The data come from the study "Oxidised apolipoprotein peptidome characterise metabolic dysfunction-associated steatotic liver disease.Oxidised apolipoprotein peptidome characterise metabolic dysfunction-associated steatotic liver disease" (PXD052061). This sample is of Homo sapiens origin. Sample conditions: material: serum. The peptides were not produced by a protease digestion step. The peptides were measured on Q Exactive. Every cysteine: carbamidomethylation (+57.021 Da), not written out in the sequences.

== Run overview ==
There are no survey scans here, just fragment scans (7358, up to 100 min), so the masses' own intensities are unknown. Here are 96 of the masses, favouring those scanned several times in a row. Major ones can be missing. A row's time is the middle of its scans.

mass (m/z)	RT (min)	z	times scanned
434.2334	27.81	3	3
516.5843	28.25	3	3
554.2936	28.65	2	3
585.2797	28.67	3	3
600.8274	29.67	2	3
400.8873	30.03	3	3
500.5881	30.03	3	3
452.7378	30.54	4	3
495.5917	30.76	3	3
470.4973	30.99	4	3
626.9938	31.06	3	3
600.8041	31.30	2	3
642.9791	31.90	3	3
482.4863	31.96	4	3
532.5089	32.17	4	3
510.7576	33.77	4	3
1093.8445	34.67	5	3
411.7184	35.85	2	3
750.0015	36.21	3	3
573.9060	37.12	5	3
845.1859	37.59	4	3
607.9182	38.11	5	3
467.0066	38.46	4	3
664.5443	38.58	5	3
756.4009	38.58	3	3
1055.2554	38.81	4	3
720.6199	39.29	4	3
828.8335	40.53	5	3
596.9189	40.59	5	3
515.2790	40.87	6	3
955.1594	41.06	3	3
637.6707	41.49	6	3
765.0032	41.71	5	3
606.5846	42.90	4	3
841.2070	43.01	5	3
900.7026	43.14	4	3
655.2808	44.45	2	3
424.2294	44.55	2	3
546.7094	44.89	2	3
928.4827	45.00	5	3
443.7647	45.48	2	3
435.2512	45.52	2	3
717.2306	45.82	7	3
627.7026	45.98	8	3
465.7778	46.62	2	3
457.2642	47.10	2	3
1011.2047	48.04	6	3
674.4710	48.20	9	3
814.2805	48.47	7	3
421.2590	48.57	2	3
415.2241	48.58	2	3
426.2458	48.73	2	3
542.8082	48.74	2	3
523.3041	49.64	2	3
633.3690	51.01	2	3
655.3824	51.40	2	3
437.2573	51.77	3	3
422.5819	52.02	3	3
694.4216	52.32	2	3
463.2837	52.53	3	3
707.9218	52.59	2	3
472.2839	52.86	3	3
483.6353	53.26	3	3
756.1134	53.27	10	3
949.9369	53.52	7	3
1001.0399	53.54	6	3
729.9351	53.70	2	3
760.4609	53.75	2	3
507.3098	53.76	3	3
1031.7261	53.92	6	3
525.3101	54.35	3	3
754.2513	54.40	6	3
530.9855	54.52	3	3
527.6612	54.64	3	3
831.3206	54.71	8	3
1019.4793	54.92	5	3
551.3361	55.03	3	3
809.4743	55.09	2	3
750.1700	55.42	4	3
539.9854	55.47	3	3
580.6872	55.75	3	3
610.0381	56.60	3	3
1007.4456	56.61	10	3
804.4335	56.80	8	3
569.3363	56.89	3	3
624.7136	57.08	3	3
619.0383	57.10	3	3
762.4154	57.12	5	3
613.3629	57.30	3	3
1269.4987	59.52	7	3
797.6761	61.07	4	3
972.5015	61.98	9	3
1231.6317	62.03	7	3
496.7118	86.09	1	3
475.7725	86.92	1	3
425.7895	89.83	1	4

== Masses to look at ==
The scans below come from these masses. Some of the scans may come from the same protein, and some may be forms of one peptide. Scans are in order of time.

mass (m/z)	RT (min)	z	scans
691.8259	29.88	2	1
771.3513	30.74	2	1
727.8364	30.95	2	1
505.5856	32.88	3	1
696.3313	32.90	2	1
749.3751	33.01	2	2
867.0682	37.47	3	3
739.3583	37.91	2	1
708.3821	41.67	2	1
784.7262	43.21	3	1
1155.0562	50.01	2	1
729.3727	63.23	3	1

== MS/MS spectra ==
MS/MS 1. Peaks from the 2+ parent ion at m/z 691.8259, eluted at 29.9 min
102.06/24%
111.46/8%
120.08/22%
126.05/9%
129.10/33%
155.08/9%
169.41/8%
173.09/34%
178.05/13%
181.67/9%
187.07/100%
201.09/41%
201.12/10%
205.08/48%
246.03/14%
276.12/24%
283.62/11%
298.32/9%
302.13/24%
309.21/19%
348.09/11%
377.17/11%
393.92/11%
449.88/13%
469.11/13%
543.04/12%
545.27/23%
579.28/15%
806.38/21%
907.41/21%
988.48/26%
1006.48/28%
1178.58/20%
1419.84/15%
Candidates: {"TKENEGFTVTAEG": "90%"}
Ion assignments: y2 (205.08); y3 (276.12); y4 (377.17); b7 (806.38); b8 (907.41); b9 (1006.48); b11 (1178.58); y2-18 (187.07); b9-18 (988.48); b10-18(2+) (545.27); internal-TA-18 (155.08); internal-TA (173.09); internal-AE (201.09); internal-TV (201.12); internal-TAE (302.13); immonium E (102.06); immonium F (120.08)

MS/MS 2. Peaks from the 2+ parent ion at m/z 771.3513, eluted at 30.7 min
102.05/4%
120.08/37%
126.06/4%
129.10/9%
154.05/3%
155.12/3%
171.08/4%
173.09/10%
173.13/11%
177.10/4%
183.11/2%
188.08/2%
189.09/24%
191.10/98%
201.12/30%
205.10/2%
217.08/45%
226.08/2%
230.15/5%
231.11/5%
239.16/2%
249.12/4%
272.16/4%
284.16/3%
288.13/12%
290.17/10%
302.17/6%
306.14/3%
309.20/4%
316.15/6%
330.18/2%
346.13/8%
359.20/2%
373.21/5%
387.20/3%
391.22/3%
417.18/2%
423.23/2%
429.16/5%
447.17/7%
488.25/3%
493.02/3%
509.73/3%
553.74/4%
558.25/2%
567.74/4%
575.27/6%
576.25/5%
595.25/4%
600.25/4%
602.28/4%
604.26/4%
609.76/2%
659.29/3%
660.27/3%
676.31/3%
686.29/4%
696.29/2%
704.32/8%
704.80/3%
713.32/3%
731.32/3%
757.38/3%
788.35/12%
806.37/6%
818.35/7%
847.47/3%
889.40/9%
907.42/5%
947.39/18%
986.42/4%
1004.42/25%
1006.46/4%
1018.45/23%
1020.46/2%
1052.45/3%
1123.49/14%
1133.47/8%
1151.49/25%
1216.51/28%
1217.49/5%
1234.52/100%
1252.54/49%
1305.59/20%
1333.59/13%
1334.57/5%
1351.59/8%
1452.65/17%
Candidates: {"SEETKENEGFTVTA": "99%"}
Ion assignments: y2 (191.10); y3 (290.17); y4 (391.22); b2 (217.08); b3 (346.13); b4 (447.17); b5 (575.27); b6 (704.32); b7 (818.35); b8 (947.39); b9 (1004.42); b10 (1151.49); b10(2+) (576.25); b11 (1252.54); b13 (1452.65); y2-18 (173.09); y3-18 (272.16); y4-18 (373.21); b4-18 (429.16); b6-18 (686.29); b9-18 (986.42); b10-18 (1133.47); b11-18 (1234.52); b12-18 (1333.59); b12-17 (1334.57); a2 (189.09); a6 (676.31); a10 (1123.49); internal-TV-28 (173.13); internal-GF-28 (177.10); internal-TV-18 (183.11); internal-TV (201.12); internal-GF (205.10); internal-TK (230.15); internal-FT-18 (231.11); internal-FT (249.12); internal-TVT-18 (284.16); internal-GFT-18 (288.13); internal-TVT (302.17); internal-GFT (306.14); immonium E (102.05); immonium F (120.08)

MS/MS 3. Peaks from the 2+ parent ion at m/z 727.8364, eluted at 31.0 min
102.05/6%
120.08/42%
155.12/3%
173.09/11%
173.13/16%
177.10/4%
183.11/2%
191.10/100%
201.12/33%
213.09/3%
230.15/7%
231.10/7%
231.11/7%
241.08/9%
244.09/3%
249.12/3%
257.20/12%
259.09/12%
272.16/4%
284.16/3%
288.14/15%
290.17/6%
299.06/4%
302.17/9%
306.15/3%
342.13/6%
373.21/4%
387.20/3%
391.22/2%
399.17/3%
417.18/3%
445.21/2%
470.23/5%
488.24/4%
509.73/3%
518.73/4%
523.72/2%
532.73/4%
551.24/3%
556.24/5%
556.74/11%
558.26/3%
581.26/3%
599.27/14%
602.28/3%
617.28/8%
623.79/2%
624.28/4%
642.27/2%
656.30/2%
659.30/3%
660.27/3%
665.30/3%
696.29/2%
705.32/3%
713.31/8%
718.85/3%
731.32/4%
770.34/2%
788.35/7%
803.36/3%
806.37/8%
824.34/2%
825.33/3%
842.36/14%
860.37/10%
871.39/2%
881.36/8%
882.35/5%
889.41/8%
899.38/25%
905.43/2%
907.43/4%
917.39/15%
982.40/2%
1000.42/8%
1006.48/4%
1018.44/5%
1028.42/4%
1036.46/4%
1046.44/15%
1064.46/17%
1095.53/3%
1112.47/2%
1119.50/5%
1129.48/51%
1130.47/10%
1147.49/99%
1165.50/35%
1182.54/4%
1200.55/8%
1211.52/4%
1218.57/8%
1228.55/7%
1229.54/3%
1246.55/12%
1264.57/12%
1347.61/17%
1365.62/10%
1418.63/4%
Relative to scan 2, this peptide measures about 87.03 Da lighter. Shared peaks include that scan's y2, y3 and y4. Moved by the same mass: scan 2's b3 to 259.09 (b2 here), b5 to 488.24 (b4 here), b6 to 617.28 (b5 here), b7 to 731.32 (b6 here), b8 to 860.37 (b7 here).
Candidates: {"EETKENEGFTVTA": "99%"}
Ion assignments: y2 (191.10); y3 (290.17); y4 (391.22); y10 (1095.53); b2 (259.09); b4 (488.24); b5 (617.28); b6 (731.32); b7 (860.37); b8 (917.39); b9 (1064.46); b9(2+) (532.73); b10 (1165.50); b11 (1264.57); b12 (1365.62); y2-18 (173.09); y3-18 (272.16); y4-18 (373.21); b2-18 (241.08); b3-18 (342.13); b4-18 (470.23); b5-18 (599.27); b6-18 (713.31); b7-18 (842.36); b8-18 (899.38); b9-18 (1046.44); b9-18(2+) (523.72); b10-18 (1147.49); b11-18 (1246.55); b11-18(2+) (623.79); b11-17(2+) (624.28); b12-18 (1347.61); a1 (102.05); a2 (231.10); a9 (1036.46); internal-TV-28 (173.13); internal-TV-18 (183.11); internal-TV (201.12); internal-TK (230.15); internal-FT-18 (231.11); internal-EN (244.09); internal-FT (249.12); internal-TVT-18 (284.16); internal-GFT-18 (288.14); internal-TVT (302.17); internal-GFT (306.15); immonium F (120.08)

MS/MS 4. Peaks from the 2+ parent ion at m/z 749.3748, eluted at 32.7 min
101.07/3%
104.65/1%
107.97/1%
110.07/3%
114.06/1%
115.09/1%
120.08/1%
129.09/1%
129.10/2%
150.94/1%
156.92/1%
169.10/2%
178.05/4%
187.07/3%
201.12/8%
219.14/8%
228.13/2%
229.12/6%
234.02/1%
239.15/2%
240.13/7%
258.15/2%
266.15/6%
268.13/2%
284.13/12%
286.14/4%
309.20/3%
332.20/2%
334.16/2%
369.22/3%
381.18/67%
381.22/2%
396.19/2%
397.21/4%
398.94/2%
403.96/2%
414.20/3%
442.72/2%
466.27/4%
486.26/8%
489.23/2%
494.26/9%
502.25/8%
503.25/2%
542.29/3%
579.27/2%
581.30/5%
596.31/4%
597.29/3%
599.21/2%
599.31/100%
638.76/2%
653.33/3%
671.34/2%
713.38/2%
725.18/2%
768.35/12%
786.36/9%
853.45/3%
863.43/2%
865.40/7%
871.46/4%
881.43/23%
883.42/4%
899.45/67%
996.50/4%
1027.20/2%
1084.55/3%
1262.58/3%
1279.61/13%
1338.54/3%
Candidates: {"EGVQKEDIPPADLS": "99%"}
Ion assignments: y2 (219.14); y3 (334.16); y5 (502.25); y6 (599.31); y10 (1084.55); b2 (187.07); b3 (286.14); b4 (414.20); b5 (542.29); b6 (671.34); b7 (786.36); b8 (899.45); b9 (996.50); b12 (1279.61); y2-18 (201.12); y6-18 (581.30); b3-18 (268.13); b4-18 (396.19); b6-18 (653.33); b7-18 (768.35); b8-18 (881.43); b12-17 (1262.58); a3 (258.15); internal-PA (169.10); internal-VQ (228.13); internal-DI (229.12); internal-PPA (266.15); internal-PAD (284.13); internal-PPAD (381.18); internal-PADL (397.21); internal-KEDI (486.26); internal-PPADL (494.26); immonium Q (101.07)

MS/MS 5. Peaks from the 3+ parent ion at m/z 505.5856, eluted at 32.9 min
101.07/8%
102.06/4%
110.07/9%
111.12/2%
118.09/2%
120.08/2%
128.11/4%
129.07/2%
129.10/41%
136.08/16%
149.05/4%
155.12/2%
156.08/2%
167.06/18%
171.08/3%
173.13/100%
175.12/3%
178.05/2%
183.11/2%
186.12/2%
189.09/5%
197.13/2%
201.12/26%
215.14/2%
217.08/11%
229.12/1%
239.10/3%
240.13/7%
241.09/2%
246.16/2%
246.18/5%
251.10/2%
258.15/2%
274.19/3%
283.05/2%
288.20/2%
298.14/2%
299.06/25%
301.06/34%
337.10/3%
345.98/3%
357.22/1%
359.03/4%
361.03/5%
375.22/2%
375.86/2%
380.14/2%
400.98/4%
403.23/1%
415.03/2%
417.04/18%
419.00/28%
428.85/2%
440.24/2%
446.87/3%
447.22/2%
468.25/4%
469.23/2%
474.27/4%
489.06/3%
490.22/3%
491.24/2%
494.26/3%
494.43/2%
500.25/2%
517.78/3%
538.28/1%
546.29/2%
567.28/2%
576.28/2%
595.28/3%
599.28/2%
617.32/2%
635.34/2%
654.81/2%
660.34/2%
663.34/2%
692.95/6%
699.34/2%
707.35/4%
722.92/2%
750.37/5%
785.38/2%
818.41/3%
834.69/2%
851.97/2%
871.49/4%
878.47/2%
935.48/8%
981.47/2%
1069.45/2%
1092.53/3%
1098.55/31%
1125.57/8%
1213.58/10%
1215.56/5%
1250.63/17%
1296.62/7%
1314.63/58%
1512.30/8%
Candidates: {"TVTDYGKDLM[Oxidation]EKV": "99%"}
Ion assignments: y1 (118.09); y2 (246.18); y3 (375.22); y5 (635.34); y6 (750.37); y7 (878.47); y8 (935.48); y8(2+) (468.25); y9 (1098.55); y10 (1213.58); y11 (1314.63); y12(2+) (707.35); b2 (201.12); b12(2+) (699.34); y3-18 (357.22); y8-64 (871.49); y11-64 (1250.63); y11-18 (1296.62); b2-18 (183.11); a2 (173.13); internal-GK (186.12); internal-TD-28 (189.09); internal-TD (217.08); internal-DL (229.12); internal-EK-18 (240.13); internal-EK (258.15); internal-TDY (380.14); immonium E (102.06); immonium Y (136.08)

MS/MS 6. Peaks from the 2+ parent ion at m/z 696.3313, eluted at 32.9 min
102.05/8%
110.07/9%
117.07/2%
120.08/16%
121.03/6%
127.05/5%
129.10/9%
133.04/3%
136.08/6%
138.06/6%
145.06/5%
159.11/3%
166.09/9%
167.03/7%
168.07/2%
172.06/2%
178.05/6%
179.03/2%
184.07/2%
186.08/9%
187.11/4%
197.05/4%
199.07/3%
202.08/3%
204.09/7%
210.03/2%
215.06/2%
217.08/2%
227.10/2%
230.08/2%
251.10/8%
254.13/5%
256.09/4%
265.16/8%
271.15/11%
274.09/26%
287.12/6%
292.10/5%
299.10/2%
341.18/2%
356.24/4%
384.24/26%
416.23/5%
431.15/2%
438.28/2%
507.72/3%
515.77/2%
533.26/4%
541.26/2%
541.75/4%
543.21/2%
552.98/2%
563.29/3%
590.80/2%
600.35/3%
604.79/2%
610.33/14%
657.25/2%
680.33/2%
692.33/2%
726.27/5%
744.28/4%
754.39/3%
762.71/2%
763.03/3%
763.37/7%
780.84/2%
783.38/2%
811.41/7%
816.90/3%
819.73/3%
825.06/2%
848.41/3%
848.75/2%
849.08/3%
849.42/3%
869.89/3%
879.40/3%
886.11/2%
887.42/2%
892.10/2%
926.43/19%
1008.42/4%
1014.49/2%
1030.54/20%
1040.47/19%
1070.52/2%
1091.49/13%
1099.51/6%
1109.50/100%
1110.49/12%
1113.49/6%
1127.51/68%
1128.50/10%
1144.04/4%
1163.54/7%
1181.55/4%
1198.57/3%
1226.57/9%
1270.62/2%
Candidates: {"NRIPESGGDNSVF": "99%"}
Ion assignments: y1 (166.09); y2 (265.16); y10 (1008.42); b2 (271.15); b3 (384.24); b5 (610.33); b7 (754.39); b8 (811.41); b9 (926.43); b10 (1040.47); b11 (1127.51); b12 (1226.57); b2-17 (254.13); b11-18 (1109.50); b11-17 (1110.49); b12-18(2+) (604.79); a3 (356.24); a11 (1099.51); internal-SG-28 (117.07); internal-SG-18 (127.05); internal-SG (145.06); internal-SV-28 (159.11); internal-NS-18 (184.07); internal-SV (187.11); internal-ES-18 (199.07); internal-NS (202.08); internal-ES (217.08); internal-PE (227.10); internal-DN (230.08); internal-PESGGD (543.21); immonium E (102.05); immonium F (120.08)

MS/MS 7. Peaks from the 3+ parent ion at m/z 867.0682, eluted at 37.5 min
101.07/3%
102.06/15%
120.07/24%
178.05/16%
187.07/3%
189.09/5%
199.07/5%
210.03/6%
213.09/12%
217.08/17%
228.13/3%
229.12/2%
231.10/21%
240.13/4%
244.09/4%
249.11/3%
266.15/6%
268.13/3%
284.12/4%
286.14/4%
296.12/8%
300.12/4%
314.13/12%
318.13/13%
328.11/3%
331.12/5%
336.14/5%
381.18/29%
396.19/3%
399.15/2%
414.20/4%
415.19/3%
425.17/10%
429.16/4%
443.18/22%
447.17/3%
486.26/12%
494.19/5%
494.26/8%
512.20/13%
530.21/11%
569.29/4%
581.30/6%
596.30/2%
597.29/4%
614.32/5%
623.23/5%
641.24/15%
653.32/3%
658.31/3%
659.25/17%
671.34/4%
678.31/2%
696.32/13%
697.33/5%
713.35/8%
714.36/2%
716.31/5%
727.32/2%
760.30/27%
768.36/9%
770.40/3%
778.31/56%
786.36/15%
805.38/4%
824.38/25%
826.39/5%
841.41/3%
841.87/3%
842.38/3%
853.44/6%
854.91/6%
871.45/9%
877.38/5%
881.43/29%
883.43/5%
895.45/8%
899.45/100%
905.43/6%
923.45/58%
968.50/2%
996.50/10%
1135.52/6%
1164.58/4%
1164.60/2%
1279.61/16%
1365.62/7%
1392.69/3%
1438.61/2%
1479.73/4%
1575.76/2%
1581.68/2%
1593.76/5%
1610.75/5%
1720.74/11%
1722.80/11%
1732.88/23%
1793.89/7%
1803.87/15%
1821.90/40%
Compared with scan 4, the neutral mass is about 1101.45 Da heavier. Recurring here: that scan's b2, b3, b4, b6, b7, b8, b9 and b12.
Candidates: {"EGVQKEDIPPADLSDQVPDTESET": "99%"}
Ion assignments: y1 (120.07); y2 (249.11); y3 (336.14); y7 (778.31); y8 (877.38); b2 (187.07); b3 (286.14); b4 (414.20); b6 (671.34); b7 (786.36); b8 (899.45); b9 (996.50); b11 (1164.58); b12 (1279.61); b13 (1392.69); b14 (1479.73); b16 (1722.80); b17 (1821.90); y2-18 (231.10); y3-18 (318.13); y4-18 (447.17); y7-18 (760.30); b3-18 (268.13); b4-18 (396.19); b6-18 (653.32); b7-18 (768.36); b8-18 (881.43); b17-18 (1803.87); a1 (102.06); a8 (871.45); a9 (968.50); a17 (1793.89); internal-DT-28 (189.09); internal-DT-18 (199.07); internal-PD (213.09); internal-DT (217.08); internal-VQ (228.13); internal-DI (229.12); internal-DQ (244.09); internal-PPA (266.15); internal-PAD (284.12); internal-PDT-18 (296.12); internal-PDT (314.13); internal-SDQ (331.12); internal-PPAD (381.18); internal-PDTE (443.18); internal-KEDI (486.26); internal-PPADL (494.26); internal-PDTES (530.21); internal-PPADLS (581.30); internal-PDTESE (659.25); immonium Q (101.07)

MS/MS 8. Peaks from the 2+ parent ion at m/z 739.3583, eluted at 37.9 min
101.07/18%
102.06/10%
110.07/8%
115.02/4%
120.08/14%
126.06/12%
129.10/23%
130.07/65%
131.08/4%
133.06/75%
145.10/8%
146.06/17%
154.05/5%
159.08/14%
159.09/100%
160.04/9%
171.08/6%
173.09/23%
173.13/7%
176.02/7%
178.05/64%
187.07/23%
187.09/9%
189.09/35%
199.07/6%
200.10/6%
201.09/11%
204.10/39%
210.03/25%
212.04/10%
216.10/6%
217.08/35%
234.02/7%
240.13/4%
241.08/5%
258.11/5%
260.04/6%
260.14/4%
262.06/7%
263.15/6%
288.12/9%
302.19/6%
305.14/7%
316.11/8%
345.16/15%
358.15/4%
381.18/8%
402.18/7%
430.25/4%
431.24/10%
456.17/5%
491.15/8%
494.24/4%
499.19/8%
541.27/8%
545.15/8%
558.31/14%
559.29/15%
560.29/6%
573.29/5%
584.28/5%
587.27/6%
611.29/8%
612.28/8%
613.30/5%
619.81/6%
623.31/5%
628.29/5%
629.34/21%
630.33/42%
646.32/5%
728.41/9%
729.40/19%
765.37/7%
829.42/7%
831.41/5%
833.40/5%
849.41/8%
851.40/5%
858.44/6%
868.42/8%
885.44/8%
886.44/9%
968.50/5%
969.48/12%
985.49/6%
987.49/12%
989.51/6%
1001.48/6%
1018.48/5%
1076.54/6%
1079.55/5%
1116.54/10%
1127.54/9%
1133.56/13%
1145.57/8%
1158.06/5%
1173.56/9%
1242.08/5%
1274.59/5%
Candidates: {"TGWGNLKETWTAN": "99%"}
Ion assignments: y1 (133.06); y2 (204.10); y3 (305.14); y7 (849.41); y9 (1076.54); y10 (1133.56); b2 (159.08); b3 (345.16); b4 (402.18); b8 (886.44); b9 (987.49); b9(2+) (494.24); b10 (1173.56); y2-17 (187.07); y3-17 (288.12); y7-18 (831.41); y10-17 (1116.54); b5-17 (499.19); b6-18 (611.29); b6-17 (612.28); b8-18 (868.42); b9-18 (969.48); a2 (131.08); a8 (858.44); a10 (1145.57); internal-WGN (358.15); immonium E (102.06); immonium W (159.09)

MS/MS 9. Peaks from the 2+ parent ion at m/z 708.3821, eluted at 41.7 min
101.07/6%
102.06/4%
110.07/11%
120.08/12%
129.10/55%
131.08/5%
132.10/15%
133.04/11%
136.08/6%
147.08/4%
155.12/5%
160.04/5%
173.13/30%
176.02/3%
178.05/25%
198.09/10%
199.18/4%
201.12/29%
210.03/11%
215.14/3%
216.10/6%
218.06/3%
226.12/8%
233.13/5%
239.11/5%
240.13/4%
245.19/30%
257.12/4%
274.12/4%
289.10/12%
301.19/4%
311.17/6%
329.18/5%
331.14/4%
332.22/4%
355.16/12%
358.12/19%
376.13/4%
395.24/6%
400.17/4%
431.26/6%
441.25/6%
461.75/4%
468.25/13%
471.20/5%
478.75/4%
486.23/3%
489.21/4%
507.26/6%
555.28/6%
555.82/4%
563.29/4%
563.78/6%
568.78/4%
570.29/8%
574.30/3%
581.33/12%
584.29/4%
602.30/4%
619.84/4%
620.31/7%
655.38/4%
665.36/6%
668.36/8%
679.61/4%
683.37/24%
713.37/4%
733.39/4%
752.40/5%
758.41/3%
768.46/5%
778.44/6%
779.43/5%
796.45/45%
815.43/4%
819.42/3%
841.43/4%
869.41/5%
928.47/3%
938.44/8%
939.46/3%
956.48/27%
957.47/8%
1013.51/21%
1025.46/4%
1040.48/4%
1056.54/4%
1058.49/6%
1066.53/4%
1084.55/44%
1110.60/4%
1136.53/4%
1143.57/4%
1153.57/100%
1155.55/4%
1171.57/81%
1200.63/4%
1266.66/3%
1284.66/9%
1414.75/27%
Candidates: {"KSPQELLCGASLI": "99%"}
Ion assignments: y1 (132.10); y2 (245.19); y3 (332.22); y6 (620.31); y7 (733.39); y11 (1200.63); b4 (441.25); b5 (570.29); b6 (683.37); b7 (796.45); b8 (956.48); b8(2+) (478.75); b9 (1013.51); b9(2+) (507.26); b10 (1084.55); b11 (1171.57); b12 (1284.66); y6-18 (602.30); b6-18 (665.36); b7-18 (778.44); b7-17 (779.43); b8-17 (939.46); b10-18 (1066.53); b11-18 (1153.57); b12-18 (1266.66); a6 (655.38); a7 (768.46); a10 (1056.54); internal-SL-28 (173.13); internal-GAS-18 (198.09); internal-SL (201.12); internal-GAS (216.10); internal-CG (218.06); internal-PQ (226.12); internal-LC (274.12); internal-CGA (289.10); internal-GASL (329.18); internal-LCG (331.14); internal-PQE (355.16); internal-CGAS (376.13); internal-PQEL (468.25); internal-PQELL (581.33); immonium Q (101.07); immonium E (102.06); immonium C(cam) (133.04)

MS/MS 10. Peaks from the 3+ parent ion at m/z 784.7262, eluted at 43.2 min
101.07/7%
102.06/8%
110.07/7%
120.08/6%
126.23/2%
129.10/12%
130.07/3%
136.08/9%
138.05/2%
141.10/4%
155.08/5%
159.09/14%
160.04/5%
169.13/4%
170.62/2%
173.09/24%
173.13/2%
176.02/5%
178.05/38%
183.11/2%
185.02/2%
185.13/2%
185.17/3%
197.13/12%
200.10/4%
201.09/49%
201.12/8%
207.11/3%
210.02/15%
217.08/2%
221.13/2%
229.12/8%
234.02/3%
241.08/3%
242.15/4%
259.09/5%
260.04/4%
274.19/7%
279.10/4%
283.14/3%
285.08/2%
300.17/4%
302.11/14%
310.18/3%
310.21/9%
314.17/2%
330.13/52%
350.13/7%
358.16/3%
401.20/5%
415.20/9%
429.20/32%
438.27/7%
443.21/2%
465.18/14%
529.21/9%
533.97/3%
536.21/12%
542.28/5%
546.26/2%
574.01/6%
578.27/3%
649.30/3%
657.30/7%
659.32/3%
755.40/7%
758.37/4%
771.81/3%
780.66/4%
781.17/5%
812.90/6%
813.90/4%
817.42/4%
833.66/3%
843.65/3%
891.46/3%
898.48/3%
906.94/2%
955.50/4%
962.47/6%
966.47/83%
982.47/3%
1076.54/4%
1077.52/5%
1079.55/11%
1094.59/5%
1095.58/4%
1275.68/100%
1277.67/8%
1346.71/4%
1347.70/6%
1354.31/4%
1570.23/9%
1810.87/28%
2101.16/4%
Candidates: {"AEEVIWDYAPVIPANMDKKY": "99%"}
Ion assignments: y2 (310.18); y3 (438.27); y8 (966.47); y9 (1079.55); y11 (1275.68); y12 (1346.71); y13(2+) (755.40); y14(2+) (812.90); y15 (1810.87); y18(2+) (1076.54); b2 (201.09); b3 (330.13); b4 (429.20); b5 (542.28); b19-17(2+) (1077.52); a2 (173.09); a4 (401.20); internal-PV-28 (169.13); internal-PV (197.13); internal-EV-28 (201.12); internal-EV (229.12); internal-EE-18 (241.08); internal-EE (259.09); internal-DY (279.10); internal-PAN (283.14); internal-IW (300.17); internal-WD (302.11); internal-PVI (310.21); internal-DYA (350.13); internal-EEV (358.16); internal-IWD (415.20); internal-WDY (465.18); internal-PANMD (529.21); internal-WDYA (536.21); internal-PANMDK (657.30); immonium E (102.06); immonium Y (136.08); immonium W (159.09)

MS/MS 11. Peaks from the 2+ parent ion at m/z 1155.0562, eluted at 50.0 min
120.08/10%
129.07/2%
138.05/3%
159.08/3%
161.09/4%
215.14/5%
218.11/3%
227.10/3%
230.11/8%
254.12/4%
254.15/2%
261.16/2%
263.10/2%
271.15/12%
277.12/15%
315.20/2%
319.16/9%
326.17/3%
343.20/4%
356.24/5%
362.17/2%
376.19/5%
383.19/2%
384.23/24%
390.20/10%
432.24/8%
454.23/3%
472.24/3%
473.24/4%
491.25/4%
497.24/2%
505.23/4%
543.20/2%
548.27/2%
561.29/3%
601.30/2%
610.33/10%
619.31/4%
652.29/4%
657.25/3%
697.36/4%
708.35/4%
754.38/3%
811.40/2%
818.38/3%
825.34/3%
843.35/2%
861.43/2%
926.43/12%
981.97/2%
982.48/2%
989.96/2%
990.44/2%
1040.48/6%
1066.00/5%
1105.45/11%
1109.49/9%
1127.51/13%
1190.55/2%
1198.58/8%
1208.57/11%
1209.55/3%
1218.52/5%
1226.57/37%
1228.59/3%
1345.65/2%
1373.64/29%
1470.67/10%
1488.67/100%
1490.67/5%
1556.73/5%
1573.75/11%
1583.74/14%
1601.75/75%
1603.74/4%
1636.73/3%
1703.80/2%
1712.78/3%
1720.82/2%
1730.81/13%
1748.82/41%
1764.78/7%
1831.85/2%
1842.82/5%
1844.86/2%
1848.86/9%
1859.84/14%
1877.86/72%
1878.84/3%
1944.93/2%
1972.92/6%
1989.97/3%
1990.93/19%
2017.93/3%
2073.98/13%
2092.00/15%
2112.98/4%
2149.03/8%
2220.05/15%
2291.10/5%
Against scan 6, this peptide measures about 917.45 Da heavier. Recurring here: that scan's b3, b5, b7, b8, b9, b10, b11 and b12.
Candidates: {"NRIPESGGDNSVFDIFELTGAA": "98%"}
Ion assignments: y2 (161.09); y3 (218.11); y4 (319.16); y5 (432.24); y6 (561.29); y7 (708.35); b2 (271.15); b3 (384.23); b5 (610.33); b6 (697.36); b7 (754.38); b8 (811.40); b9 (926.43); b10 (1040.48); b11 (1127.51); b12 (1226.57); b13 (1373.64); b14 (1488.67); b15 (1601.75); b16 (1748.82); b17 (1877.86); b18 (1990.93); b19 (2092.00); b20 (2149.03); b21 (2220.05); b2-17 (254.12); b11-18 (1109.49); b12-18 (1208.57); b12-17 (1209.55); b14-18 (1470.67); b15-18 (1583.74); b16-18 (1730.81); b17-18 (1859.84); b18-18 (1972.92); b19-18 (2073.98); b20-18(2+) (1066.00); a3 (356.24); a12 (1198.58); a13 (1345.65); a15 (1573.75); a16 (1720.82); internal-GA (129.07); internal-TG (159.08); internal-LT (215.14); internal-PE (227.10); internal-TGA (230.11); internal-IF (261.16); internal-FD (263.10); internal-FE (277.12); internal-LTGA (343.20); internal-VFD (362.17); internal-FDI (376.19); internal-IFE (390.20); internal-FELT (491.25); internal-DIFE (505.23); internal-PESGGD (543.20); immonium F (120.08)

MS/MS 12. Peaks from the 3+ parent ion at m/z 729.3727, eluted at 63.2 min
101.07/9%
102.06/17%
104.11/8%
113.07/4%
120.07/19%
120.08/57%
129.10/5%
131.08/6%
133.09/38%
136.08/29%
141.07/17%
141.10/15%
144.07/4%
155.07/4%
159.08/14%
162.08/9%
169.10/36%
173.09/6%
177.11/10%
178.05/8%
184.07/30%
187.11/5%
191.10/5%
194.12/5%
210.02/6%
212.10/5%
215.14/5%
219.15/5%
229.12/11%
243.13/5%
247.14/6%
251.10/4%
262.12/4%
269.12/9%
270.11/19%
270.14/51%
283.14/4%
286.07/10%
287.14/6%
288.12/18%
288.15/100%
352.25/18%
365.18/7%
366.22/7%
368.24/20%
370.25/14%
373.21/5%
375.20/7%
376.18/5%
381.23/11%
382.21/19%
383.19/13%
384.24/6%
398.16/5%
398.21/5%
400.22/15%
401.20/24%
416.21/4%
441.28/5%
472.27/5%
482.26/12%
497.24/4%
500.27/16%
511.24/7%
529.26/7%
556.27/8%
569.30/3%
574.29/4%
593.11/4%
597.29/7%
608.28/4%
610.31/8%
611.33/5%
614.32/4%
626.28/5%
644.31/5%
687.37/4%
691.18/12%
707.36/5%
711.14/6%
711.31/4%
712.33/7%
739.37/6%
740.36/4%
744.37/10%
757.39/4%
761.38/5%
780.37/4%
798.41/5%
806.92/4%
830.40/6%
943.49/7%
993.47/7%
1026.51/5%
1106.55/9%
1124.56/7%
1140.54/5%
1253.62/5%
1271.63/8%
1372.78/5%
Candidates: {"GTELVNFLSYFVELGTQPAT": "99%"}
Ion assignments: y1 (120.07); y2 (191.10); y3 (288.15); y4 (416.21); y6 (574.29); y7 (687.37); b2 (159.08); b3 (288.12); b4 (401.20); b5 (500.27); b6 (614.32); b7 (761.38); b10 (1124.56); b11 (1271.63); y1-18 (102.06); y2-18 (173.09); y3-18 (270.14); y4-18 (398.21); y6-18 (556.27); b2-18 (141.07); b3-18 (270.11); b4-18 (383.19); b5-18 (482.26); b6-17 (597.29); b9-18 (943.49); b10-18 (1106.55); b11-18 (1253.62); a2 (131.08); a4 (373.21); a5 (472.27); internal-PA-28 (141.10); internal-PA (169.10); internal-EL-28 (215.14); internal-FV-28 (219.15); internal-VE (229.12); internal-EL (243.13); internal-FV (247.14); internal-SY (251.10); internal-NF (262.12); internal-GTQ-18 (269.12); internal-GTQ (287.14); internal-NFL (375.20); internal-FVE (376.18); internal-LGTQ (400.22); internal-SYFV (497.24); immonium Q (101.07); immonium F (120.08); immonium Y (136.08)

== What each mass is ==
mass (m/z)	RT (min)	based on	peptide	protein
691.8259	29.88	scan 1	TKENEGFTVTAEG	C3
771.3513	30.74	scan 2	SEETKENEGFTVTA	C3
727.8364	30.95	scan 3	EETKENEGFTVTA	C3
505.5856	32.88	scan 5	TVTDYGKDLM[Oxidation]EKV	APOA2
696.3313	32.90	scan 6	NRIPESGGDNSVF	THBS1
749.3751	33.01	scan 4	EGVQKEDIPPADLS	C3
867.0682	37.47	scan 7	EGVQKEDIPPADLSDQVPDTESET	C3
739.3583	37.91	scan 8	TGWGNLKETWTAN	F2
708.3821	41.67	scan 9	KSPQELLCGASLI	F2
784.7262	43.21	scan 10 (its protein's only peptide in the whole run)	AEEVIWDYAPVIPANMDKKY	F5 (rests on one peptide)
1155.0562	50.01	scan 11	NRIPESGGDNSVFDIFELTGAA	THBS1
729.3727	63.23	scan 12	GTELVNFLSYFVELGTQPAT	APOA2

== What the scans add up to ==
- Scans 1, 2, 3, 4 and 7: 5 peptides of Complement C3 (C3, P01024). These scans cover residues 955-978 and 1321-1336 of its 1663 residues.
- Scans 5 and 12: 2 peptides of Apolipoprotein A-II (APOA2, P02652). These scans cover residues 40-52 and 80-99 of its 100 residues.
- Scans 6 and 11: 2 peptides of Thrombospondin-1 (THBS1, P07996). These scans cover residues 19-40 of its 1170 residues.
- Scans 8 and 9: 2 peptides of Prothrombin (F2, P00734). These scans cover residues 384-396 and 502-514 of its 622 residues.